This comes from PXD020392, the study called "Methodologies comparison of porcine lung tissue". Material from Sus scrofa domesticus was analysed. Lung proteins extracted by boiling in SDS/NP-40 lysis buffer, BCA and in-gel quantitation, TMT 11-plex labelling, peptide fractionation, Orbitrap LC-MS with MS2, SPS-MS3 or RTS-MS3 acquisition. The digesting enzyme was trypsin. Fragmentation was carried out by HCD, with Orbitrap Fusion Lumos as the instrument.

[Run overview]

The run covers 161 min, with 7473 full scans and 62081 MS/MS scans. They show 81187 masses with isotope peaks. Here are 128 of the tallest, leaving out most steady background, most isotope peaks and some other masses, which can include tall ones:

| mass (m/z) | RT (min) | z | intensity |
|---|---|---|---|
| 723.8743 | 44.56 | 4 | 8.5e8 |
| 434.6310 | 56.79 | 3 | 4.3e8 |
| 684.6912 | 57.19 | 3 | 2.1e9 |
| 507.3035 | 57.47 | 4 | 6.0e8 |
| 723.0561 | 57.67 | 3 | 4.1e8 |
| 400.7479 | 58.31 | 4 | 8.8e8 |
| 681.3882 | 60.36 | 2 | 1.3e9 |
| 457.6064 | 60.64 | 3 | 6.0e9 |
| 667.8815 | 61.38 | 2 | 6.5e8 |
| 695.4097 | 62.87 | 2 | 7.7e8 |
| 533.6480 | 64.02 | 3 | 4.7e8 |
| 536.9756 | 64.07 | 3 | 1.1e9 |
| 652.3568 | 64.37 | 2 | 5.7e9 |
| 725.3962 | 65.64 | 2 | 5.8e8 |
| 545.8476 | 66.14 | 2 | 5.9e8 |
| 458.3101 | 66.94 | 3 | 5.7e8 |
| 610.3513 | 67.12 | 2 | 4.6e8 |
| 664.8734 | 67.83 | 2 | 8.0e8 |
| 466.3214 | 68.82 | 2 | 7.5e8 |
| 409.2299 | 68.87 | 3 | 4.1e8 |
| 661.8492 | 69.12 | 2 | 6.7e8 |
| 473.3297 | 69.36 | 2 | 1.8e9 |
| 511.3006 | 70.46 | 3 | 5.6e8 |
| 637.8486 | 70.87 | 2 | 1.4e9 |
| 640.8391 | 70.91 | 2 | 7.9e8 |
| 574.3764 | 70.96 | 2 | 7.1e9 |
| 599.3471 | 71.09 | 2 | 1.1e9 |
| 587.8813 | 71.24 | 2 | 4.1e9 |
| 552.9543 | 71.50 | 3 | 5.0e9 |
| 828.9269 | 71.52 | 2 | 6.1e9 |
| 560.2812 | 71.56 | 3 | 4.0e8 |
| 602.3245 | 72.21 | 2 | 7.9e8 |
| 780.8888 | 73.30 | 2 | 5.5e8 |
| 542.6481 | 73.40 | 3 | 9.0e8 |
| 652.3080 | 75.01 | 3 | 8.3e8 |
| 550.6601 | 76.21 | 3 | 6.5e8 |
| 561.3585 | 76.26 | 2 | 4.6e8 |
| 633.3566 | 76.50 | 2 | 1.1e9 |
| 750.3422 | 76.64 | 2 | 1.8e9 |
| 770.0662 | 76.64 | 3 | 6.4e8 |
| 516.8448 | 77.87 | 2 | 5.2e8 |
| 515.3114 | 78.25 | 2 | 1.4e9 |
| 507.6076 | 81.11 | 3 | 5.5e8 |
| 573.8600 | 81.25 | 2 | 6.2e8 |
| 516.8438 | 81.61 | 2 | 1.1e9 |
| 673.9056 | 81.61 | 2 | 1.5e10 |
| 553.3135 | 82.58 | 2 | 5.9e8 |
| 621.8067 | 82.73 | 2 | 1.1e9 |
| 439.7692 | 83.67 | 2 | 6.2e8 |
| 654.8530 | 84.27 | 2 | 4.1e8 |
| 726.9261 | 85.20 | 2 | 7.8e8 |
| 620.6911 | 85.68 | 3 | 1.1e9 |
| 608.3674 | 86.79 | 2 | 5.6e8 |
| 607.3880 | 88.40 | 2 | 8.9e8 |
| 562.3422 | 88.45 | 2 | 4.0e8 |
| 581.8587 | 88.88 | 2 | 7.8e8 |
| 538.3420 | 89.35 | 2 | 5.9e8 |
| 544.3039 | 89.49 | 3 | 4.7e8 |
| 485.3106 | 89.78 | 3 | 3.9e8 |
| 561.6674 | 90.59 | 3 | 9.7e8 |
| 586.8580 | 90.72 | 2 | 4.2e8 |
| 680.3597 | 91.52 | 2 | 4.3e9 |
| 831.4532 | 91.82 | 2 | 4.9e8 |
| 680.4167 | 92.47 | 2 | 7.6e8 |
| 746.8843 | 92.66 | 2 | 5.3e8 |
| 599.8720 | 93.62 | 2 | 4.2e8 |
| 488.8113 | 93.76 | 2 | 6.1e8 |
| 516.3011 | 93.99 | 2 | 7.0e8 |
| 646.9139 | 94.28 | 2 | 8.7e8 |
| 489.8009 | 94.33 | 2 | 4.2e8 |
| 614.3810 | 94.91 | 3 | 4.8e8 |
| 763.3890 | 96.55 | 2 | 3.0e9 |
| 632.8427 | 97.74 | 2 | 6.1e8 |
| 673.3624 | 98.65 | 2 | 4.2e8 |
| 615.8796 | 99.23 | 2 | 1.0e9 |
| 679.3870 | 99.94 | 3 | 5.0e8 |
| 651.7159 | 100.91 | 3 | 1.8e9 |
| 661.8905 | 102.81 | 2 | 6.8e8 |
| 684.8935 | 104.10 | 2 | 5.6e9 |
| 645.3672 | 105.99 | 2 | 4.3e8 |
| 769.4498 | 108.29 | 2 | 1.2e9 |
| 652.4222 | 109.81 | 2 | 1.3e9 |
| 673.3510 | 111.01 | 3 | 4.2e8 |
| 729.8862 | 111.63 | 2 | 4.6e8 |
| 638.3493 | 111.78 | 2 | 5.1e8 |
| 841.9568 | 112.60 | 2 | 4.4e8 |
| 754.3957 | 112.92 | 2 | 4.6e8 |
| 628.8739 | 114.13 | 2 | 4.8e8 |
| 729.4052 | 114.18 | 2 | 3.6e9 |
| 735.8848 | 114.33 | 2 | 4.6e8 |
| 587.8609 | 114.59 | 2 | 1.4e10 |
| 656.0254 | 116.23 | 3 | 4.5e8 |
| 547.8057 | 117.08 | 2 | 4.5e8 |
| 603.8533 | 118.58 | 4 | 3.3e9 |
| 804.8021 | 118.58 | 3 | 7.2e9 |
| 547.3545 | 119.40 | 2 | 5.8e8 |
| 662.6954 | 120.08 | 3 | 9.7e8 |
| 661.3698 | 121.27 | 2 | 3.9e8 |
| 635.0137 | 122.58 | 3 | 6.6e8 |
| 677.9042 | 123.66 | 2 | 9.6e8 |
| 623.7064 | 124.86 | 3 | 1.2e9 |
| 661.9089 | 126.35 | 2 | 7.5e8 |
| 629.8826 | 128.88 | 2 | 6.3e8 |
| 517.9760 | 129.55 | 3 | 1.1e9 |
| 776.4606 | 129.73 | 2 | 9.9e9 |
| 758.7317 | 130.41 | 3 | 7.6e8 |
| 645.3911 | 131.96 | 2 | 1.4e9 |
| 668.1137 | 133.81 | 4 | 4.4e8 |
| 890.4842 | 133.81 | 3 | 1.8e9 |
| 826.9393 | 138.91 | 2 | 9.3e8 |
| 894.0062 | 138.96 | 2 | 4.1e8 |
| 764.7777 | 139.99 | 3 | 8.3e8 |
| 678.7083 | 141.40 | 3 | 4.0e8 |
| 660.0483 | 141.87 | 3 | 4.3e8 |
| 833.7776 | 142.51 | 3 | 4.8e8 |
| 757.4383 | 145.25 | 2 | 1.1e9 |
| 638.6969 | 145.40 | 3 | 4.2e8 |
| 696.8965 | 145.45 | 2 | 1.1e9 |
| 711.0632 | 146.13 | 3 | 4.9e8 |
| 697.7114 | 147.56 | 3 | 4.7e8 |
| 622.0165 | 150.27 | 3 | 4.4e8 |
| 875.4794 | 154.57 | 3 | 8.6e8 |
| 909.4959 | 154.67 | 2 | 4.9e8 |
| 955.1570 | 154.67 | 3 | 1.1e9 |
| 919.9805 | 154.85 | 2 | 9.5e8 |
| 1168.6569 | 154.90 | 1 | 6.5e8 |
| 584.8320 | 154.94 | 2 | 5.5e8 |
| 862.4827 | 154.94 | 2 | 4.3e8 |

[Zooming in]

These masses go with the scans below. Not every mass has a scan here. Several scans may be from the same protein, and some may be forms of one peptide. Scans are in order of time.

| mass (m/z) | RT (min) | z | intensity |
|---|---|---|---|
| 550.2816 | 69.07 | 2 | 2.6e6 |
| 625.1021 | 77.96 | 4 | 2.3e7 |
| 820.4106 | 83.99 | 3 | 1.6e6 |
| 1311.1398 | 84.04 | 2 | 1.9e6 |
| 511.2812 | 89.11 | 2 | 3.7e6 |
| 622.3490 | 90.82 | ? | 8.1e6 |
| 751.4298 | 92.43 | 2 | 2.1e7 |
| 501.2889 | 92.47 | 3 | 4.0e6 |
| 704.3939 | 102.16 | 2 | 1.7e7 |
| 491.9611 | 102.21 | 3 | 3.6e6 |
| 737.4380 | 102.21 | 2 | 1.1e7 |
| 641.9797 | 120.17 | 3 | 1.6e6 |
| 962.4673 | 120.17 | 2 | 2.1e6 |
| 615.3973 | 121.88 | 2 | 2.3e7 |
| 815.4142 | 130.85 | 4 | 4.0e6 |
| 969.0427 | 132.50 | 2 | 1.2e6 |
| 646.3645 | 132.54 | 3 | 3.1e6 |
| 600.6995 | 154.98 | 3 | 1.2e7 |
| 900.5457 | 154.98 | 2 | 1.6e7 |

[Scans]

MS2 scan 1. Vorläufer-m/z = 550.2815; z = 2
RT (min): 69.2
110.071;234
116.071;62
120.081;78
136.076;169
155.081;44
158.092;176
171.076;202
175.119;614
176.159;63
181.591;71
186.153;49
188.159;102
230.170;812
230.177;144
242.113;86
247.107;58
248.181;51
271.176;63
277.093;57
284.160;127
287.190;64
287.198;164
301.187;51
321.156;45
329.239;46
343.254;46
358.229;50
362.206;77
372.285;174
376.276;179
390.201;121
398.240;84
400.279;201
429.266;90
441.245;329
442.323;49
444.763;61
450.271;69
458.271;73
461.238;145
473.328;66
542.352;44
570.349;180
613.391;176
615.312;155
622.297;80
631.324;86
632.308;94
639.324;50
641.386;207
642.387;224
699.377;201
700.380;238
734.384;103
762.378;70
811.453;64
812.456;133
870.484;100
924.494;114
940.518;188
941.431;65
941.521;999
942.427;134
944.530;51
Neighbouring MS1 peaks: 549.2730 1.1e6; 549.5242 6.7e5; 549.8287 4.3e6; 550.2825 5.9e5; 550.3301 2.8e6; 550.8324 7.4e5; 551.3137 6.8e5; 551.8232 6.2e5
Best hit: (tmt)-C(cam)APGFYR (98%)
Protein: Laminin subunit alpha-3 (LAMA3, F1SBB3)
Interpreted peaks:
110.071;234 <?>
116.071;62 <?>
120.081;78 <immonium F>
136.076;169 <immonium Y>
155.081;44 <?>
158.092;176 <y1-NH3>
171.076;202 <?>
175.119;614 <y1>
176.159;63 <?>
181.591;71 <?>
186.153;49 <?>
188.159;102 <?>
230.170;812 <tag ion>
230.177;144 <?>
242.113;86 <?>
247.107;58 <?>
248.181;51 <?>
271.176;63 <?>
277.093;57 <?>
284.160;127 <?>
287.190;64 <?>
287.198;164 <?>
301.187;51 <?>
321.156;45 <y2-NH3>
329.239;46 <?>
343.254;46 <?>
358.229;50 <?>
362.206;77 <a1>
372.285;174 <?>
376.276;179 <?>
390.201;121 <b1>
398.240;84 <?>
400.279;201 <?>
429.266;90 <?>
441.245;329 <?>
442.323;49 <?>
444.763;61 <?>
450.271;69 <?>
458.271;73 <?>
461.238;145 <b2>
473.328;66 <?>
542.352;44 <?>
570.349;180 <?>
613.391;176 <?>
615.312;155 <b4>
622.297;80 <y5-NH3>
631.324;86 <?>
632.308;94 <?>
639.324;50 <y5>
641.386;207 <?>
642.387;224 <?>
699.377;201 <?>
700.380;238 <?>
734.384;103 <a5>
762.378;70 <b5>
811.453;64 <?>
812.456;133 <?>
870.484;100 <?>
924.494;114 <?>
940.518;188 <?>
941.431;65 <?>
941.521;999 <?>
942.427;134 <?>
944.530;51 <?>

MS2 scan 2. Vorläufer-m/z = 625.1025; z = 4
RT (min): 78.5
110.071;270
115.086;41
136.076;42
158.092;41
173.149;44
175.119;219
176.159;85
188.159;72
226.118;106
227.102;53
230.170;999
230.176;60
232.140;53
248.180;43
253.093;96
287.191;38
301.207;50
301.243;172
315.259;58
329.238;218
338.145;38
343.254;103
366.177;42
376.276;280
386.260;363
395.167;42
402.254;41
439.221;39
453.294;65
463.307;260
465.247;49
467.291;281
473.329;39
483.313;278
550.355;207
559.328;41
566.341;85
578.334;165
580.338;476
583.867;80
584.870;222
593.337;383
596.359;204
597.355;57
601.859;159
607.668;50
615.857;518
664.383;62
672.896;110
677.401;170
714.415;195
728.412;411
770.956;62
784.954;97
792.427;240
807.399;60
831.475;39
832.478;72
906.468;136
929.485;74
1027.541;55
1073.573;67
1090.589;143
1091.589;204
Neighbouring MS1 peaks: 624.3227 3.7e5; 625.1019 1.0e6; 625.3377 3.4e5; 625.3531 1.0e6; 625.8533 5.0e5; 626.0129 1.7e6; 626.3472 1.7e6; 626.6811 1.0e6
Best hit: (tmt)-ATSSK(tmt)PEAPQLHDVDSK(tmt) (99%)
Protein: Laminin subunit alpha-3 (LAMA3, F1SBB3)
Interpreted peaks:
110.071;270 <immonium H>
115.086;41 <?>
136.076;42 <?>
158.092;41 <?>
173.149;44 <?>
175.119;219 <?>
176.159;85 <?>
188.159;72 <?>
226.118;106 <?>
227.102;53 <?>
230.170;999 <tag ion>
230.176;60 <?>
232.140;53 <?>
248.180;43 <?>
253.093;96 <?>
287.191;38 <?>
301.207;50 <b1>
301.243;172 <?>
315.259;58 <?>
329.238;218 <?>
338.145;38 <?>
343.254;103 <?>
366.177;42 <internal LHD>
376.276;280 <y1>
386.260;363 <?>
395.167;42 <?>
402.254;41 <b2>
439.221;39 <?>
453.294;65 <?>
463.307;260 <y2>
465.247;49 <y6^2>
467.291;281 <b5^2>
473.329;39 <?>
483.313;278 <?>
550.355;207 <?>
559.328;41 <?>
566.341;85 <?>
578.334;165 <y3>
580.338;476 <b7^2>
583.867;80 <?>
584.870;222 <?>
593.337;383 <?>
596.359;204 <?>
597.355;57 <?>
601.859;159 <?>
607.668;50 <b13^3>
615.857;518 <b8^2>
664.383;62 <b9^2>
672.896;110 <?>
677.401;170 <y4>
714.415;195 <?>
728.412;411 <b10^2>
770.956;62 <?>
784.954;97 <b11^2>
792.427;240 <y5>
807.399;60 <?>
831.475;39 <?>
832.478;72 <?>
906.468;136 <?>
929.485;74 <y6>
1027.541;55 <?>
1073.573;67 <?>
1090.589;143 <y16-NH3^2>
1091.589;204 <?>

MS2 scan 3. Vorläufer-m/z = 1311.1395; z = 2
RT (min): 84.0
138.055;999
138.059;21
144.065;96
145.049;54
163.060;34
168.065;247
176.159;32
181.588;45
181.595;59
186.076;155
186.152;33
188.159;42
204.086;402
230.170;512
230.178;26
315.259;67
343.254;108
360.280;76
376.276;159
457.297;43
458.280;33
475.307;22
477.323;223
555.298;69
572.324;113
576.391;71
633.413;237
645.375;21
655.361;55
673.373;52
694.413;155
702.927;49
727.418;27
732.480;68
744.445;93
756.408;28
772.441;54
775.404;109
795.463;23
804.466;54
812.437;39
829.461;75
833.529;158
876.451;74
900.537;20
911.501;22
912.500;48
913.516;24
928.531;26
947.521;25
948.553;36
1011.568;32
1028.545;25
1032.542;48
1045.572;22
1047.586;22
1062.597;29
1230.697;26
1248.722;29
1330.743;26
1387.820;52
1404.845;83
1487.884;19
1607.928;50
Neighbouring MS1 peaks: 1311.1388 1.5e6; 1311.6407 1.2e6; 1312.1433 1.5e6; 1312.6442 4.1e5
Best hit: (tmt)-LN(HexNAc2Hex5)DTVGVTK(tmt) (90%)
Protein: Laminin subunit alpha-3 (LAMA3, F1SBB3)
Interpreted peaks:
138.055;999 <oxonium HexNAc fragment>
138.059;21 <?>
144.065;96 <oxonium HexNAc fragment>
145.049;54 <?>
163.060;34 <?>
168.065;247 <oxonium HexNAc-2H2O>
176.159;32 <?>
181.588;45 <?>
181.595;59 <?>
186.076;155 <oxonium HexNAc-H2O>
186.152;33 <?>
188.159;42 <?>
204.086;402 <oxonium HexNAc>
230.170;512 <tag ion>
230.178;26 <?>
315.259;67 <a1>
343.254;108 <b1>
360.280;76 <?>
376.276;159 <y1>
457.297;43 <b2>
458.280;33 <?>
475.307;22 <?>
477.323;223 <y2>
555.298;69 <b3-NH3>
572.324;113 <b3>
576.391;71 <y3>
633.413;237 <y4>
645.375;21 <a4>
655.361;55 <b4-H2O>
673.373;52 <b4>
694.413;155 <?>
702.927;49 <Y0^2>
727.418;27 <?>
732.480;68 <y5>
744.445;93 <a5>
756.408;28 <?>
772.441;54 <b5>
775.404;109 <?>
795.463;23 <?>
804.466;54 <Y1^2>
812.437;39 <b6-NH3>
829.461;75 <b6>
833.529;158 <y6>
876.451;74 <?>
900.537;20 <a7>
911.501;22 <b7-NH3>
912.500;48 <?>
913.516;24 <?>
928.531;26 <b7>
947.521;25 <?>
948.553;36 <y7>
1011.568;32 <b8-H2O>
1028.545;25 <?>
1032.542;48 <?>
1045.572;22 <y8-NH3>
1047.586;22 <?>
1062.597;29 <y8>
1230.697;26 <?>
1248.722;29 <?>
1330.743;26 <?>
1387.820;52 <?>
1404.845;83 <Y0>
1487.884;19 <?>
1607.928;50 <Y1>

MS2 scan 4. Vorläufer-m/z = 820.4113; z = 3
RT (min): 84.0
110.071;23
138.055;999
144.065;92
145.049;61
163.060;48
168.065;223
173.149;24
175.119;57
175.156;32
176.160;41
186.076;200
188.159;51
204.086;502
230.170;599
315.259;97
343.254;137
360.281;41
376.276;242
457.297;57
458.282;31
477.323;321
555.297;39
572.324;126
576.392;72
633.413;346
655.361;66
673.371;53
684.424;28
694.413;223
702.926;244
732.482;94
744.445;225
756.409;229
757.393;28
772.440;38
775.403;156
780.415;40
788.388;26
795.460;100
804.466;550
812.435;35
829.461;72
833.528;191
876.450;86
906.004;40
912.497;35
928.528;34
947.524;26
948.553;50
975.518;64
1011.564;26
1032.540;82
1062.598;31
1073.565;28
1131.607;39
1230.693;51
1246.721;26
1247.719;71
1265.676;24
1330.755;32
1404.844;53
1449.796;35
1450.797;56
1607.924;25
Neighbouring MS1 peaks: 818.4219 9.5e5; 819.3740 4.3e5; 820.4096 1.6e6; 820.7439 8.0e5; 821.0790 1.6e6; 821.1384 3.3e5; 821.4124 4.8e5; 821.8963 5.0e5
Best hit: (tmt)-LN(HexNAc2Hex4)DTVGVTK(tmt) (90%)
Protein: Laminin subunit alpha-3 (LAMA3, F1SBB3)
Interpreted peaks:
110.071;23 <?>
138.055;999 <oxonium HexNAc fragment>
144.065;92 <oxonium HexNAc fragment>
145.049;61 <?>
163.060;48 <?>
168.065;223 <oxonium HexNAc-2H2O>
173.149;24 <?>
175.119;57 <?>
175.156;32 <?>
176.160;41 <?>
186.076;200 <oxonium HexNAc-H2O>
188.159;51 <?>
204.086;502 <oxonium HexNAc>
230.170;599 <tag ion>
315.259;97 <a1>
343.254;137 <b1>
360.281;41 <?>
376.276;242 <y1>
457.297;57 <b2>
458.282;31 <?>
477.323;321 <y2>
555.297;39 <b3-NH3>
572.324;126 <b3>
576.392;72 <y3>
633.413;346 <y4>
655.361;66 <b4-H2O>
673.371;53 <b4>
684.424;28 <?>
694.413;223 <?>
702.926;244 <Y0^2>
732.482;94 <y5>
744.445;225 <a5>
756.409;229 <?>
757.393;28 <?>
772.440;38 <b5>
775.403;156 <?>
780.415;40 <?>
788.388;26 <?>
795.460;100 <?>
804.466;550 <Y1^2>
812.435;35 <b6-NH3>
829.461;72 <b6>
833.528;191 <y6>
876.450;86 <?>
906.004;40 <Y2^2>
912.497;35 <?>
928.528;34 <b7>
947.524;26 <?>
948.553;50 <y7>
975.518;64 <?>
1011.564;26 <b8-H2O>
1032.540;82 <?>
1062.598;31 <y8>
1073.565;28 <?>
1131.607;39 <?>
1230.693;51 <?>
1246.721;26 <?>
1247.719;71 <?>
1265.676;24 <?>
1330.755;32 <?>
1404.844;53 <Y0>
1449.796;35 <?>
1450.797;56 <?>
1607.924;25 <Y1>

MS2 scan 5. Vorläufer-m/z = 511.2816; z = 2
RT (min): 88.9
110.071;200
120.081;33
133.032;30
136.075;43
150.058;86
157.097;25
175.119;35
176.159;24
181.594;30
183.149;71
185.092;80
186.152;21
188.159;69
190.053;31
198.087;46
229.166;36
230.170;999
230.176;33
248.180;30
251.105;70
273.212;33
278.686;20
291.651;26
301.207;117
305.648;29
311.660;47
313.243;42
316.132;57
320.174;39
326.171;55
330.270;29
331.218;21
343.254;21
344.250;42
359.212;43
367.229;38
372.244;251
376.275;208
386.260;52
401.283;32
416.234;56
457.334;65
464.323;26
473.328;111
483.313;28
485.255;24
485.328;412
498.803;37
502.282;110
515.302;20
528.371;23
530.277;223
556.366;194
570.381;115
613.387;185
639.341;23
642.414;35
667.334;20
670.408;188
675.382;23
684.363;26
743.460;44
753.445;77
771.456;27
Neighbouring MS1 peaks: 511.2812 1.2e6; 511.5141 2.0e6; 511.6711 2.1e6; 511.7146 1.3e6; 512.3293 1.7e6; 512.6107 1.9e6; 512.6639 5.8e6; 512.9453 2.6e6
Best hit: (tmt)-AALAGGTTM (99%)
Protein: Dihydropyrimidinase-related protein 3 (A0A480J4N5)
Interpreted peaks:
110.071;200 <?>
120.081;33 <?>
133.032;30 <?>
136.075;43 <?>
150.058;86 <y1>
157.097;25 <?>
175.119;35 <?>
176.159;24 <?>
181.594;30 <?>
183.149;71 <?>
185.092;80 <?>
186.152;21 <?>
188.159;69 <?>
190.053;31 <?>
198.087;46 <?>
229.166;36 <?>
230.170;999 <tag ion>
230.176;33 <?>
248.180;30 <?>
251.105;70 <y2>
273.212;33 <a1>
278.686;20 <?>
291.651;26 <?>
301.207;117 <b1>
305.648;29 <?>
311.660;47 <?>
313.243;42 <?>
316.132;57 <?>
320.174;39 <?>
326.171;55 <?>
330.270;29 <?>
331.218;21 <?>
343.254;21 <?>
344.250;42 <a2>
359.212;43 <?>
367.229;38 <?>
372.244;251 <b2>
376.275;208 <?>
386.260;52 <?>
401.283;32 <?>
416.234;56 <?>
457.334;65 <a3>
464.323;26 <?>
473.328;111 <?>
483.313;28 <?>
485.255;24 <?>
485.328;412 <b3>
498.803;37 <?>
502.282;110 <?>
515.302;20 <?>
528.371;23 <a4>
530.277;223 <?>
556.366;194 <b4>
570.381;115 <?>
613.387;185 <b5>
639.341;23 <?>
642.414;35 <a6>
667.334;20 <?>
670.408;188 <b6>
675.382;23 <?>
684.363;26 <?>
743.460;44 <a7>
753.445;77 <b7-H2O>
771.456;27 <b7>

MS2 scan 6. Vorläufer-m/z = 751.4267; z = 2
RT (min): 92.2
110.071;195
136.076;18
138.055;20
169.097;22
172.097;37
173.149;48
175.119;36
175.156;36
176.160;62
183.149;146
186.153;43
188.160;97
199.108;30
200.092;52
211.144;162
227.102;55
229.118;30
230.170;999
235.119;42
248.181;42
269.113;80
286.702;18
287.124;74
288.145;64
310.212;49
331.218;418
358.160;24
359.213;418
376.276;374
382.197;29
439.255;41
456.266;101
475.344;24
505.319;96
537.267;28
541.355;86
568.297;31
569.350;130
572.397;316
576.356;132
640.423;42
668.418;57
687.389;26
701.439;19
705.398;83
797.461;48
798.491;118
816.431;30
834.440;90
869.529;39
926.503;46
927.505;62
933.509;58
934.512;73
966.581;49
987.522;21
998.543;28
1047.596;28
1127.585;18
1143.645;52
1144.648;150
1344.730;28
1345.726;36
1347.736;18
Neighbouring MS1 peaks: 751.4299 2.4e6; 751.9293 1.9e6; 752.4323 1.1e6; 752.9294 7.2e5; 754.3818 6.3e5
Best hit: (tmt)-EPLVEEAEK(tmt) (99%)
Protein: Laminin subunit alpha-3 (LAMA3, F1SBB3)
Interpreted peaks:
110.071;195 <?>
136.076;18 <?>
138.055;20 <?>
169.097;22 <?>
172.097;37 <?>
173.149;48 <?>
175.119;36 <?>
175.156;36 <?>
176.160;62 <?>
183.149;146 <?>
186.153;43 <?>
188.160;97 <?>
199.108;30 <?>
200.092;52 <?>
211.144;162 <?>
227.102;55 <?>
229.118;30 <?>
230.170;999 <tag ion>
235.119;42 <?>
248.181;42 <?>
269.113;80 <?>
286.702;18 <?>
287.124;74 <?>
288.145;64 <?>
310.212;49 <internal PLV>
331.218;418 <a1>
358.160;24 <internal VEE>
359.213;418 <b1>
376.276;374 <y1>
382.197;29 <?>
439.255;41 <internal PLVE>
456.266;101 <b2>
475.344;24 <?>
505.319;96 <y2>
537.267;28 <?>
541.355;86 <a3>
568.297;31 <internal PLVEE>
569.350;130 <b3>
572.397;316 <?>
576.356;132 <y3>
640.423;42 <a4>
668.418;57 <b4>
687.389;26 <y4-H2O>
701.439;19 <?>
705.398;83 <y4>
797.461;48 <b5>
798.491;118 <?>
816.431;30 <y5-H2O>
834.440;90 <y5>
869.529;39 <?>
926.503;46 <b6>
927.505;62 <?>
933.509;58 <y6>
934.512;73 <?>
966.581;49 <?>
987.522;21 <?>
998.543;28 <?>
1047.596;28 <?>
1127.585;18 <?>
1143.645;52 <y8>
1144.648;150 <?>
1344.730;28 <?>
1345.726;36 <?>
1347.736;18 <?>

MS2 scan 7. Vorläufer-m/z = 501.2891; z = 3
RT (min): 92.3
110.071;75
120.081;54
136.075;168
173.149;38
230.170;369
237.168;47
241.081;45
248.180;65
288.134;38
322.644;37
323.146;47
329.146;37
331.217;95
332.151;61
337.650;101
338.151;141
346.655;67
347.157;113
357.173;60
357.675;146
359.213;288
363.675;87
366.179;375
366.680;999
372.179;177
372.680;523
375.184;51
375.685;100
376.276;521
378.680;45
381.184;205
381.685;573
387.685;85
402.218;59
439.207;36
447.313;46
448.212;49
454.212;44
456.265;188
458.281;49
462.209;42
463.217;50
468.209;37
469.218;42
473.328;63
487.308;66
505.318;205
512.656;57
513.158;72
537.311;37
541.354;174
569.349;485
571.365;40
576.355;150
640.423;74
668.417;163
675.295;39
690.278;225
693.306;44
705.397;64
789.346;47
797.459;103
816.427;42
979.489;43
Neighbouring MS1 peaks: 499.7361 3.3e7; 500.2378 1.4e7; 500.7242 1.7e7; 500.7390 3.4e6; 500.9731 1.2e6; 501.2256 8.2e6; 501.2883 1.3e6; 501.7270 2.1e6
The same neutral mass as scan 6, at another charge and at about the same time. The peaks in common include that scan's b2, b3, b4, b5, y1, y2, y3 and y4.
Best hit: (tmt)-EPLVEEAEK(tmt) (99%)
Protein: Laminin subunit alpha-3 (LAMA3, F1SBB3)
Interpreted peaks:
110.071;75 <?>
120.081;54 <?>
136.075;168 <?>
173.149;38 <?>
230.170;369 <tag ion>
237.168;47 <?>
241.081;45 <?>
248.180;65 <?>
288.134;38 <?>
322.644;37 <?>
323.146;47 <?>
329.146;37 <?>
331.217;95 <a1>
332.151;61 <?>
337.650;101 <?>
338.151;141 <?>
346.655;67 <?>
347.157;113 <?>
357.173;60 <?>
357.675;146 <?>
359.213;288 <b1>
363.675;87 <?>
366.179;375 <?>
366.680;999 <?>
372.179;177 <?>
372.680;523 <?>
375.184;51 <?>
375.685;100 <?>
376.276;521 <y1>
378.680;45 <?>
381.184;205 <?>
381.685;573 <?>
387.685;85 <?>
402.218;59 <?>
439.207;36 <?>
447.313;46 <?>
448.212;49 <?>
454.212;44 <?>
456.265;188 <b2>
458.281;49 <?>
462.209;42 <?>
463.217;50 <?>
468.209;37 <?>
469.218;42 <?>
473.328;63 <?>
487.308;66 <y2-H2O>
505.318;205 <y2>
512.656;57 <?>
513.158;72 <?>
537.311;37 <?>
541.354;174 <a3>
569.349;485 <b3>
571.365;40 <?>
576.355;150 <y3>
640.423;74 <a4>
668.417;163 <b4>
675.295;39 <?>
690.278;225 <?>
693.306;44 <?>
705.397;64 <y4>
789.346;47 <?>
797.459;103 <b5>
816.427;42 <y5-H2O>
979.489;43 <?>

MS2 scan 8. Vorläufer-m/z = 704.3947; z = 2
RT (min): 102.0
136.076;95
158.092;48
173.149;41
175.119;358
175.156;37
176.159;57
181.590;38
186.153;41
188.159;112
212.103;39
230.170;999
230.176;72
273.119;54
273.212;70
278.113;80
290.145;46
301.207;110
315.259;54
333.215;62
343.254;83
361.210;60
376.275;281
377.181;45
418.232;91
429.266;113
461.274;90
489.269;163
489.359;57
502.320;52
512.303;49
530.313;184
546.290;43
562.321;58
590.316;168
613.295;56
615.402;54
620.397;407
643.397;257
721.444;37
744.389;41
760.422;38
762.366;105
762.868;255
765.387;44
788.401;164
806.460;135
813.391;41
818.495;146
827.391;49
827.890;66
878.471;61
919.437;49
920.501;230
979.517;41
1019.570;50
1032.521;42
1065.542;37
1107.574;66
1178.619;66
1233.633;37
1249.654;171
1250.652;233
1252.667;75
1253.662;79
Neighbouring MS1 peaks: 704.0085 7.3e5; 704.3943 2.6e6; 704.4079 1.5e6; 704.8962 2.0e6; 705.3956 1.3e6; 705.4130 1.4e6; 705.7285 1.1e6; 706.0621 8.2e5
Best hit: (tmt)-AQTLYNVVDR (99%)
Protein: Laminin subunit alpha-3 (LAMA3, F1SBB3)
Interpreted peaks:
136.076;95 <immonium Y>
158.092;48 <y1-NH3>
173.149;41 <?>
175.119;358 <y1>
175.156;37 <?>
176.159;57 <?>
181.590;38 <?>
186.153;41 <?>
188.159;112 <?>
212.103;39 <?>
230.170;999 <tag ion>
230.176;72 <?>
273.119;54 <y2-NH3>
273.212;70 <a1>
278.113;80 <?>
290.145;46 <y2>
301.207;110 <b1>
315.259;54 <?>
333.215;62 <?>
343.254;83 <?>
361.210;60 <?>
376.275;281 <?>
377.181;45 <internal YNV>
418.232;91 <?>
429.266;113 <b2>
461.274;90 <?>
489.269;163 <?>
489.359;57 <?>
502.320;52 <a3>
512.303;49 <b3-H2O>
530.313;184 <b3>
546.290;43 <?>
562.321;58 <?>
590.316;168 <?>
613.295;56 <?>
615.402;54 <a4>
620.397;407 <?>
643.397;257 <b4>
721.444;37 <?>
744.389;41 <?>
760.422;38 <?>
762.366;105 <?>
762.868;255 <?>
765.387;44 <y6>
788.401;164 <?>
806.460;135 <b5>
813.391;41 <?>
818.495;146 <?>
827.391;49 <?>
827.890;66 <?>
878.471;61 <y7>
919.437;49 <?>
920.501;230 <b6>
979.517;41 <y8>
1019.570;50 <b7>
1032.521;42 <?>
1065.542;37 <?>
1107.574;66 <y9>
1178.619;66 <?>
1233.633;37 <?>
1249.654;171 <?>
1250.652;233 <?>
1252.667;75 <?>
1253.662;79 <?>

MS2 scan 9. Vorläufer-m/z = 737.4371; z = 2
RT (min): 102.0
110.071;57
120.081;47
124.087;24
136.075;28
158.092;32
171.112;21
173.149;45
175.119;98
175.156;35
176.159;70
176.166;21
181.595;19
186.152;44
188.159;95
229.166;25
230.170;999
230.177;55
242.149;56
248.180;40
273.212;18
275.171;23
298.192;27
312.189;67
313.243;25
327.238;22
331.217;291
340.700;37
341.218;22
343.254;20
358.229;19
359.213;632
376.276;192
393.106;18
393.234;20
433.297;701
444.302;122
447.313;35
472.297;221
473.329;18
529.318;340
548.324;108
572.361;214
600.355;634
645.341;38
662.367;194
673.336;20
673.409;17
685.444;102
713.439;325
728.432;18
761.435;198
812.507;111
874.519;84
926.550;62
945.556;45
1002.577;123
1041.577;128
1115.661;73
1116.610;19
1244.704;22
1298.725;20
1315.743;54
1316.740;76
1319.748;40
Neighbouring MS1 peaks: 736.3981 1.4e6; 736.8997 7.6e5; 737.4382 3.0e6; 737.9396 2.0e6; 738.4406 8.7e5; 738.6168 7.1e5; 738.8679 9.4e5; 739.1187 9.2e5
Best hit: (tmt)-EIGAIVNDGK(tmt) (99%)
Protein: Laminin subunit alpha-3 (LAMA3, F1SBB3)
Interpreted peaks:
110.071;57 <?>
120.081;47 <?>
124.087;24 <?>
136.075;28 <?>
158.092;32 <?>
171.112;21 <internal IG>
173.149;45 <?>
175.119;98 <?>
175.156;35 <?>
176.159;70 <?>
176.166;21 <?>
181.595;19 <?>
186.152;44 <?>
188.159;95 <?>
229.166;25 <?>
230.170;999 <tag ion>
230.177;55 <?>
242.149;56 <internal IGA>
248.180;40 <?>
273.212;18 <?>
275.171;23 <?>
298.192;27 <?>
312.189;67 <?>
313.243;25 <?>
327.238;22 <?>
331.217;291 <a1>
340.700;37 <?>
341.218;22 <internal GAIV>
343.254;20 <?>
358.229;19 <?>
359.213;632 <b1>
376.276;192 <y1>
393.106;18 <?>
393.234;20 <?>
433.297;701 <y2>
444.302;122 <a2>
447.313;35 <?>
472.297;221 <b2>
473.329;18 <?>
529.318;340 <b3>
548.324;108 <y3>
572.361;214 <a4>
600.355;634 <b4>
645.341;38 <y4-NH3>
662.367;194 <y4>
673.336;20 <?>
673.409;17 <?>
685.444;102 <a5>
713.439;325 <b5>
728.432;18 <p-H2O^2>
761.435;198 <y5>
812.507;111 <b6>
874.519;84 <y6>
926.550;62 <b7>
945.556;45 <y7>
1002.577;123 <y8>
1041.577;128 <b8>
1115.661;73 <y9>
1116.610;19 <?>
1244.704;22 <?>
1298.725;20 <?>
1315.743;54 <?>
1316.740;76 <?>
1319.748;40 <?>

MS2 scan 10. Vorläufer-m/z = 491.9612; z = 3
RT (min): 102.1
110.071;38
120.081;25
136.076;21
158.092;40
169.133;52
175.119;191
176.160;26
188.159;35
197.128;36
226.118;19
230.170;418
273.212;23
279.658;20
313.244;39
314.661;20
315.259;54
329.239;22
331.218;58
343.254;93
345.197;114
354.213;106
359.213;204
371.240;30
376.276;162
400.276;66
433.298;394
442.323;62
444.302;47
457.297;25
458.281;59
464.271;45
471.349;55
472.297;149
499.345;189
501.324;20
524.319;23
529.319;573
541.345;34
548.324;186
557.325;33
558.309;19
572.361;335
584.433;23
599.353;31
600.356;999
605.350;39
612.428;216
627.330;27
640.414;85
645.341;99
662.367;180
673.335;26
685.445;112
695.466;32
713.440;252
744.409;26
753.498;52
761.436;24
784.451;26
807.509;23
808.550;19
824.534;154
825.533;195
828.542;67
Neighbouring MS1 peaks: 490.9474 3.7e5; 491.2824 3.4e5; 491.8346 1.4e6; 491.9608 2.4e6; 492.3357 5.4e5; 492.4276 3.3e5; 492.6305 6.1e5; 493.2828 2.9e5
The same neutral mass as scan 9, in a different charge state and at about the same time. Shared peaks include that scan's b3, b4, b5, y1, y2, y3, y4 and y5.
Best hit: (tmt)-EIGAIVNDGK(tmt) (99%)
Protein: Laminin subunit alpha-3 (LAMA3, F1SBB3)
Interpreted peaks:
110.071;38 <?>
120.081;25 <?>
136.076;21 <?>
158.092;40 <?>
169.133;52 <?>
175.119;191 <?>
176.160;26 <?>
188.159;35 <?>
197.128;36 <?>
226.118;19 <?>
230.170;418 <tag ion>
273.212;23 <?>
279.658;20 <?>
313.244;39 <?>
314.661;20 <?>
315.259;54 <?>
329.239;22 <?>
331.218;58 <a1>
343.254;93 <?>
345.197;114 <?>
354.213;106 <?>
359.213;204 <b1>
371.240;30 <?>
376.276;162 <y1>
400.276;66 <?>
433.298;394 <y2>
442.323;62 <?>
444.302;47 <a2>
457.297;25 <?>
458.281;59 <?>
464.271;45 <?>
471.349;55 <?>
472.297;149 <b2>
499.345;189 <?>
501.324;20 <a3>
524.319;23 <?>
529.319;573 <b3>
541.345;34 <?>
548.324;186 <y3>
557.325;33 <?>
558.309;19 <?>
572.361;335 <a4>
584.433;23 <?>
599.353;31 <?>
600.356;999 <b4>
605.350;39 <?>
612.428;216 <?>
627.330;27 <?>
640.414;85 <?>
645.341;99 <y4-NH3>
662.367;180 <y4>
673.335;26 <?>
685.445;112 <a5>
695.466;32 <?>
713.440;252 <b5>
744.409;26 <y5-NH3>
753.498;52 <?>
761.436;24 <y5>
784.451;26 <?>
807.509;23 <?>
808.550;19 <?>
824.534;154 <?>
825.533;195 <?>
828.542;67 <?>

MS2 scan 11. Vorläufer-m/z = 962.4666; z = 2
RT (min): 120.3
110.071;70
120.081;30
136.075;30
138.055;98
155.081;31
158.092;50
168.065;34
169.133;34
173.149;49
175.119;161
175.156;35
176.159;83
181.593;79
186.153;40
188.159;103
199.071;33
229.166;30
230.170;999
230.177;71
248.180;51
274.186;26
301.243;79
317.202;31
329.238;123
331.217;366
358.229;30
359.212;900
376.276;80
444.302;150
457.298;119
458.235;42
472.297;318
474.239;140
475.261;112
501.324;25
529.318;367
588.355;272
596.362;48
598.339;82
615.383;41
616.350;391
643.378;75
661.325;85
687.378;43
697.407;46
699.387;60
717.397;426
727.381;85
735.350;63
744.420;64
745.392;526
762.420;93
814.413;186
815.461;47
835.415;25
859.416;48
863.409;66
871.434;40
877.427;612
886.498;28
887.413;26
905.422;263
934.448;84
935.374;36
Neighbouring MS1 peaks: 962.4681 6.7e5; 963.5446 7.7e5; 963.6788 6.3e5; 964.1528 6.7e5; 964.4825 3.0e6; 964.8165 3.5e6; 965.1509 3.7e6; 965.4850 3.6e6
Best hit: (tmt)-EDFNQALTDADNSVR (99%)
Protein: Laminin subunit alpha-3 (LAMA3, F1SBB3)
Interpreted peaks:
110.071;70 <?>
120.081;30 <immonium F>
136.075;30 <?>
138.055;98 <?>
155.081;31 <?>
158.092;50 <y1-NH3>
168.065;34 <?>
169.133;34 <?>
173.149;49 <?>
175.119;161 <y1>
175.156;35 <?>
176.159;83 <?>
181.593;79 <?>
186.153;40 <?>
188.159;103 <?>
199.071;33 <?>
229.166;30 <?>
230.170;999 <tag ion>
230.177;71 <?>
248.180;51 <?>
274.186;26 <y2>
301.243;79 <?>
317.202;31 <?>
329.238;123 <?>
331.217;366 <a1>
358.229;30 <?>
359.212;900 <b1>
376.276;80 <?>
444.302;150 <?>
457.298;119 <?>
458.235;42 <y4-NH3>
472.297;318 <?>
474.239;140 <b2>
475.261;112 <y4>
501.324;25 <?>
529.318;367 <?>
588.355;272 <?>
596.362;48 <?>
598.339;82 <?>
615.383;41 <?>
616.350;391 <?>
643.378;75 <?>
661.325;85 <y6>
687.378;43 <?>
697.407;46 <?>
699.387;60 <?>
717.397;426 <?>
727.381;85 <?>
735.350;63 <b4>
744.420;64 <?>
745.392;526 <?>
762.420;93 <?>
814.413;186 <?>
815.461;47 <?>
835.415;25 <a5>
859.416;48 <?>
863.409;66 <b5>
871.434;40 <?>
877.427;612 <?>
886.498;28 <?>
887.413;26 <?>
905.422;263 <?>
934.448;84 <b6>
935.374;36 <?>

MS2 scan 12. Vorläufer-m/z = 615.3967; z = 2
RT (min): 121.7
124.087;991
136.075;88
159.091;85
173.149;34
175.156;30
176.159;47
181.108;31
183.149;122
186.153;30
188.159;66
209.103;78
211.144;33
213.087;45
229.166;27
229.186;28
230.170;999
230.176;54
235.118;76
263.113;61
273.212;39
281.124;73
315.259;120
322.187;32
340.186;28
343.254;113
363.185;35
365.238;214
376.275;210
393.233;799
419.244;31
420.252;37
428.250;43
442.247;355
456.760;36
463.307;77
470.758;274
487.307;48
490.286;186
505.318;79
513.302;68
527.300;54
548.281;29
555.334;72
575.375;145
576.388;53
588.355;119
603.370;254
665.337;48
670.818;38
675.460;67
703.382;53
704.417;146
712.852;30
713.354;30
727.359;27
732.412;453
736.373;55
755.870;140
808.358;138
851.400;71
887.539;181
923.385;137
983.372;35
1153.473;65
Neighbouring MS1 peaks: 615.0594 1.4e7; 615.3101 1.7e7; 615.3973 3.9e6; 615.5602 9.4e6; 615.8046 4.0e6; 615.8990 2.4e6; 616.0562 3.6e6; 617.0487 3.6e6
Best hit: (tmt)-LPDVLSK(tmt) (90%)
Protein: Laminin subunit alpha-3 (LAMA3, F1SBB3)
Interpreted peaks:
124.087;991 <?>
136.075;88 <?>
159.091;85 <?>
173.149;34 <?>
175.156;30 <?>
176.159;47 <?>
181.108;31 <?>
183.149;122 <?>
186.153;30 <?>
188.159;66 <?>
209.103;78 <?>
211.144;33 <?>
213.087;45 <?>
229.166;27 <?>
229.186;28 <?>
230.170;999 <tag ion>
230.176;54 <?>
235.118;76 <?>
263.113;61 <?>
273.212;39 <?>
281.124;73 <?>
315.259;120 <a1>
322.187;32 <?>
340.186;28 <?>
343.254;113 <b1>
363.185;35 <?>
365.238;214 <?>
376.275;210 <y1>
393.233;799 <?>
419.244;31 <?>
420.252;37 <?>
428.250;43 <?>
442.247;355 <?>
456.760;36 <?>
463.307;77 <y2>
470.758;274 <?>
487.307;48 <?>
490.286;186 <?>
505.318;79 <?>
513.302;68 <?>
527.300;54 <?>
548.281;29 <?>
555.334;72 <b3>
575.375;145 <?>
576.388;53 <y3>
588.355;119 <?>
603.370;254 <?>
665.337;48 <?>
670.818;38 <?>
675.460;67 <y4>
703.382;53 <?>
704.417;146 <?>
712.852;30 <?>
713.354;30 <?>
727.359;27 <?>
732.412;453 <?>
736.373;55 <?>
755.870;140 <?>
808.358;138 <?>
851.400;71 <?>
887.539;181 <y6>
923.385;137 <?>
983.372;35 <?>
1153.473;65 <?>

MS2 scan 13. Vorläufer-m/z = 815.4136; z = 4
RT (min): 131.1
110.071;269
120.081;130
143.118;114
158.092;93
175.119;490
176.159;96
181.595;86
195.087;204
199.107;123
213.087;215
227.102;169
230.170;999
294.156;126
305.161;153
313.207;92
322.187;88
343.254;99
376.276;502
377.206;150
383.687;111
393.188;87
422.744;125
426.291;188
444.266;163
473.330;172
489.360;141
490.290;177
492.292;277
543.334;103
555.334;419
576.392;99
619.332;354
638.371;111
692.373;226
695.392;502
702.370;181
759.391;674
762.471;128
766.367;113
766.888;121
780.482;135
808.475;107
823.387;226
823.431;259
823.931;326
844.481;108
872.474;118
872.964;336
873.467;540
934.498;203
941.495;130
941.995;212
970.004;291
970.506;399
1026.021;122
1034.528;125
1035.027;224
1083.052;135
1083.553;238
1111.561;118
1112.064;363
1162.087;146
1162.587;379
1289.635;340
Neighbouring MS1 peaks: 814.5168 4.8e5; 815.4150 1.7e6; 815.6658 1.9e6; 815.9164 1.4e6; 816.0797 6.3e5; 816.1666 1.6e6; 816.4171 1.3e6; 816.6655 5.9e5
Best hit: (tmt)-M(ox)LEM(ox)GITGPEGHVLSRPEELEAEAVFR (99%)
Protein: Dihydropyrimidinase-related protein 3 (A0A480J4N5)
Interpreted peaks:
110.071;269 <immonium H>
120.081;130 <immonium F>
143.118;114 <?>
158.092;93 <y1-NH3>
175.119;490 <y1>
176.159;96 <?>
181.595;86 <?>
195.087;204 <?>
199.107;123 <?>
213.087;215 <?>
227.102;169 <?>
230.170;999 <tag ion>
294.156;126 <internal GHV>
305.161;153 <y2-NH3>
313.207;92 <?>
322.187;88 <y2>
343.254;99 <?>
376.276;502 <?>
377.206;150 <b1>
383.687;111 <?>
393.188;87 <?>
422.744;125 <?>
426.291;188 <b2-CH4SO>
444.266;163 <?>
473.330;172 <?>
489.360;141 <?>
490.290;177 <b2>
492.292;277 <y4>
543.334;103 <?>
555.334;419 <b3-CH4SO>
576.392;99 <?>
619.332;354 <b3>
638.371;111 <?>
692.373;226 <y6>
695.392;502 <?>
702.370;181 <b4-CH4SO>
759.391;674 <b5-CH4SO>
762.471;128 <?>
766.367;113 <b4>
766.888;121 <y13^2>
780.482;135 <?>
808.475;107 <?>
823.387;226 <b5>
823.431;259 <y14^2>
823.931;326 <y14^2 M+1>
844.481;108 <?>
872.474;118 <b6-CH4SO>
872.964;336 <y15^2>
873.467;540 <y15^2 M+1>
934.498;203 <y8>
941.495;130 <y16^2>
941.995;212 <y16^2 M+1>
970.004;291 <y17^2>
970.506;399 <y17^2 M+1>
1026.021;122 <y18-NH3^2>
1034.528;125 <y18^2>
1035.027;224 <y18^2 M+1>
1083.052;135 <y19^2>
1083.553;238 <y19^2 M+1>
1111.561;118 <y20^2>
1112.064;363 <?>
1162.087;146 <y21^2>
1162.587;379 <y21^2 M+1>
1289.635;340 <y11>

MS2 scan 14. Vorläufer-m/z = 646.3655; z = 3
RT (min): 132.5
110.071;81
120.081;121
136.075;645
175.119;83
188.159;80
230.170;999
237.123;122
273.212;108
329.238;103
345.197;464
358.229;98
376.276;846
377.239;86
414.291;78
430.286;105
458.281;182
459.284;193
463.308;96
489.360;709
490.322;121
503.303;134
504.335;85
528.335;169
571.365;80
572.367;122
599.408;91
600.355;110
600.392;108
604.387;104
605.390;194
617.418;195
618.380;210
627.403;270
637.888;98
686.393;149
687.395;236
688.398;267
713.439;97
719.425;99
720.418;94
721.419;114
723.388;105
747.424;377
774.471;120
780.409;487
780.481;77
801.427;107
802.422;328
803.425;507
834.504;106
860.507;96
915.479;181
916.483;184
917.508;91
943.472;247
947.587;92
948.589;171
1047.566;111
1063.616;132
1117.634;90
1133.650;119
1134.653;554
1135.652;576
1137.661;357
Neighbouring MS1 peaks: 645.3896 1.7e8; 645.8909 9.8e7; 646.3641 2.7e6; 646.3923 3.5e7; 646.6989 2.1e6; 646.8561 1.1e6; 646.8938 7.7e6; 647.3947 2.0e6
Best hit: (tmt)-VSSYGGYLTYQIK(tmt) (99%)
Protein: Laminin subunit alpha-3 (LAMA3, F1SBB3)
Interpreted peaks:
110.071;81 <?>
120.081;121 <?>
136.075;645 <immonium Y>
175.119;83 <?>
188.159;80 <?>
230.170;999 <tag ion>
237.123;122 <?>
273.212;108 <?>
329.238;103 <b1>
345.197;464 <?>
358.229;98 <?>
376.276;846 <y1>
377.239;86 <?>
414.291;78 <?>
430.286;105 <?>
458.281;182 <?>
459.284;193 <?>
463.308;96 <?>
489.360;709 <y2>
490.322;121 <?>
503.303;134 <b3>
504.335;85 <?>
528.335;169 <?>
571.365;80 <?>
572.367;122 <?>
599.408;91 <y3-H2O>
600.355;110 <?>
600.392;108 <y3-NH3>
604.387;104 <?>
605.390;194 <?>
617.418;195 <y3>
618.380;210 <?>
627.403;270 <?>
637.888;98 <?>
686.393;149 <?>
687.395;236 <?>
688.398;267 <?>
713.439;97 <?>
719.425;99 <?>
720.418;94 <?>
721.419;114 <?>
723.388;105 <b5>
747.424;377 <?>
774.471;120 <?>
780.409;487 <b6>
780.481;77 <y4>
801.427;107 <?>
802.422;328 <?>
803.425;507 <?>
834.504;106 <?>
860.507;96 <?>
915.479;181 <a7>
916.483;184 <a7 M+1>
917.508;91 <?>
943.472;247 <b7>
947.587;92 <?>
948.589;171 <?>
1047.566;111 <?>
1063.616;132 <?>
1117.634;90 <?>
1133.650;119 <?>
1134.653;554 <?>
1135.652;576 <?>
1137.661;357 <?>

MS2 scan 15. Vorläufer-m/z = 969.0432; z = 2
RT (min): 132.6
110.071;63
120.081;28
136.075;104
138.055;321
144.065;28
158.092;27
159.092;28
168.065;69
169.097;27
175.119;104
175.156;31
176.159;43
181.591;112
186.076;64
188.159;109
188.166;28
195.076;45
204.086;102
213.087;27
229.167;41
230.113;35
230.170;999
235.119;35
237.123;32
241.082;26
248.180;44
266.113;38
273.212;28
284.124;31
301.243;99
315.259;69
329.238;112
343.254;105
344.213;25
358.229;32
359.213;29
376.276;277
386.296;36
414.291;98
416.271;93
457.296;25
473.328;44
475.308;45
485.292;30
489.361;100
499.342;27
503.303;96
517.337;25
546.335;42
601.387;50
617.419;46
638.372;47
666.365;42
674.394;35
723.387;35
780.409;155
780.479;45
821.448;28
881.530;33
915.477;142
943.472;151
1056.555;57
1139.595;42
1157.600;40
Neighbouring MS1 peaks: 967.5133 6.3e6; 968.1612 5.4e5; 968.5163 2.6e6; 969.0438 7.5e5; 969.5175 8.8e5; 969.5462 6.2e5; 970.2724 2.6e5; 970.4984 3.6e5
The same neutral mass as scan 14, in a different charge state and at about the same time. The peaks in common include that scan's b3, b5, b6, b7, y1, y2, y3 and y4.
Best hit: (tmt)-VSSYGGYLTYQIK(tmt) (99%)
Protein: Laminin subunit alpha-3 (LAMA3, F1SBB3)
Interpreted peaks:
110.071;63 <?>
120.081;28 <?>
136.075;104 <immonium Y>
138.055;321 <?>
144.065;28 <?>
158.092;27 <?>
159.092;28 <?>
168.065;69 <?>
169.097;27 <?>
175.119;104 <?>
175.156;31 <?>
176.159;43 <?>
181.591;112 <?>
186.076;64 <?>
188.159;109 <?>
188.166;28 <?>
195.076;45 <?>
204.086;102 <?>
213.087;27 <?>
229.167;41 <?>
230.113;35 <?>
230.170;999 <tag ion>
235.119;35 <?>
237.123;32 <?>
241.082;26 <?>
248.180;44 <?>
266.113;38 <?>
273.212;28 <?>
284.124;31 <?>
301.243;99 <a1>
315.259;69 <?>
329.238;112 <b1>
343.254;105 <?>
344.213;25 <?>
358.229;32 <?>
359.213;29 <?>
376.276;277 <y1>
386.296;36 <?>
414.291;98 <?>
416.271;93 <b2>
457.296;25 <?>
473.328;44 <?>
475.308;45 <a3>
485.292;30 <b3-H2O>
489.361;100 <y2>
499.342;27 <?>
503.303;96 <b3>
517.337;25 <?>
546.335;42 <?>
601.387;50 <?>
617.419;46 <y3>
638.372;47 <a4>
666.365;42 <b4>
674.394;35 <?>
723.387;35 <b5>
780.409;155 <b6>
780.479;45 <y4>
821.448;28 <?>
881.530;33 <y5>
915.477;142 <a7>
943.472;151 <b7>
1056.555;57 <b8>
1139.595;42 <b9-H2O>
1157.600;40 <b9>

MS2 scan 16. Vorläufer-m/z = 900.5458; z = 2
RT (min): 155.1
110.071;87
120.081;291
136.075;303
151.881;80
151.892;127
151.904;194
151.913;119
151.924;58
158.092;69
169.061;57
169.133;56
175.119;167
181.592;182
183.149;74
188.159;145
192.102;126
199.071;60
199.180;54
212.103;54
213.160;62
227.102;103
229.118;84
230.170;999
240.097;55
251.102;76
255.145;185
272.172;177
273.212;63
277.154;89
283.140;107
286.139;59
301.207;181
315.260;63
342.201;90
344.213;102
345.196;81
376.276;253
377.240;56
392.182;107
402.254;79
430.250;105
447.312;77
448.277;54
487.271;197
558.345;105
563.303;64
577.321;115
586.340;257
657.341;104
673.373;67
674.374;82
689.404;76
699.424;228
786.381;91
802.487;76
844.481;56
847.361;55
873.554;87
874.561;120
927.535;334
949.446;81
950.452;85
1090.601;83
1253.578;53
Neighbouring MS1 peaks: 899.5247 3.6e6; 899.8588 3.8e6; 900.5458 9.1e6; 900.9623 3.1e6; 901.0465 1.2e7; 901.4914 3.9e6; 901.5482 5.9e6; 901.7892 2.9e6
Best hit: (tmt)-AEGVLLDYLVLLPR (99%)
Protein: Laminin subunit alpha-3 (LAMA3, F1SBB3)
Interpreted peaks:
110.071;87 <?>
120.081;291 <?>
136.075;303 <immonium Y>
151.881;80 <?>
151.892;127 <?>
151.904;194 <?>
151.913;119 <?>
151.924;58 <?>
158.092;69 <y1-NH3>
169.061;57 <?>
169.133;56 <?>
175.119;167 <y1>
181.592;182 <?>
183.149;74 <?>
188.159;145 <?>
192.102;126 <?>
199.071;60 <?>
199.180;54 <?>
212.103;54 <?>
213.160;62 <?>
227.102;103 <?>
229.118;84 <?>
230.170;999 <tag ion>
240.097;55 <?>
251.102;76 <?>
255.145;185 <y2-NH3>
272.172;177 <y2>
273.212;63 <a1>
277.154;89 <?>
283.140;107 <?>
286.139;59 <internal EGV>
301.207;181 <b1>
315.260;63 <?>
342.201;90 <internal LLD>
344.213;102 <?>
345.196;81 <?>
376.276;253 <?>
377.240;56 <?>
392.182;107 <internal LDY>
402.254;79 <a2>
430.250;105 <b2>
447.312;77 <?>
448.277;54 <?>
487.271;197 <b3>
558.345;105 <a4>
563.303;64 <?>
577.321;115 <?>
586.340;257 <b4>
657.341;104 <?>
673.373;67 <?>
674.374;82 <?>
689.404;76 <?>
699.424;228 <b5>
786.381;91 <?>
802.487;76 <?>
844.481;56 <?>
847.361;55 <?>
873.554;87 <y7>
874.561;120 <?>
927.535;334 <b7>
949.446;81 <?>
950.452;85 <?>
1090.601;83 <b8>
1253.578;53 <?>

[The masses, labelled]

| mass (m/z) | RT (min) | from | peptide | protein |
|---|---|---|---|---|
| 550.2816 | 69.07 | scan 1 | (tmt)-C(cam)APGFYR | LAMA3 |
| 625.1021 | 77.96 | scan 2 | (tmt)-ATSSK(tmt)PEAPQLHDVDSK(tmt) | LAMA3 |
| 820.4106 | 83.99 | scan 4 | (tmt)-LN(HexNAc2Hex4)DTVGVTK(tmt) | LAMA3 |
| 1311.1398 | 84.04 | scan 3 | (tmt)-LN(HexNAc2Hex5)DTVGVTK(tmt) | LAMA3 |
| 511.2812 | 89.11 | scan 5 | (tmt)-AALAGGTTM | Dihydropyrimidinase-related protein 3 (A0A480J4N5) |
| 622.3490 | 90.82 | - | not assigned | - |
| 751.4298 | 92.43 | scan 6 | (tmt)-EPLVEEAEK(tmt) | LAMA3 |
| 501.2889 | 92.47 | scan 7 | (tmt)-EPLVEEAEK(tmt) | LAMA3 |
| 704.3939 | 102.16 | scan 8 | (tmt)-AQTLYNVVDR | LAMA3 |
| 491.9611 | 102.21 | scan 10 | (tmt)-EIGAIVNDGK(tmt) | LAMA3 |
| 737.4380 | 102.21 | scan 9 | (tmt)-EIGAIVNDGK(tmt) | LAMA3 |
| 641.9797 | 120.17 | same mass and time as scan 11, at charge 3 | (tmt)-EDFNQALTDADNSVR | LAMA3 |
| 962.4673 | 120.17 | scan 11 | (tmt)-EDFNQALTDADNSVR | LAMA3 |
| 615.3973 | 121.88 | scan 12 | (tmt)-LPDVLSK(tmt) | LAMA3 |
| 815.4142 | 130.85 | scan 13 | (tmt)-M(ox)LEM(ox)GITGPEGHVLSRPEELEAEAVFR | Dihydropyrimidinase-related protein 3 (A0A480J4N5) |
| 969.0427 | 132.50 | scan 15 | (tmt)-VSSYGGYLTYQIK(tmt) | LAMA3 |
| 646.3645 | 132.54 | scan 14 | (tmt)-VSSYGGYLTYQIK(tmt) | LAMA3 |
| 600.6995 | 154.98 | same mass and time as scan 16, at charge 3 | (tmt)-AEGVLLDYLVLLPR | LAMA3 |
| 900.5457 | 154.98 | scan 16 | (tmt)-AEGVLLDYLVLLPR | LAMA3 |

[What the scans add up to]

- Scans 1, 2, 3, 4, 6, 7, 8, 9, 10, 11, 12, 14, 15 and 16: 10 peptides of Laminin subunit alpha-3 (LAMA3, F1SBB3). These scans cover residues 863-876, 1403-1409, 1540-1552, 1927-1936, 2147-2155, 2337-2351, 2357-2363, 2518-2534, 2680-2689 and 2760-2768 of its 3345 residues.
- Scans 5 and 13: 2 peptides of Dihydropyrimidinase-related protein 3 (A0A480J4N5). These scans cover residues 209-217 and 326-352 of its 684 residues.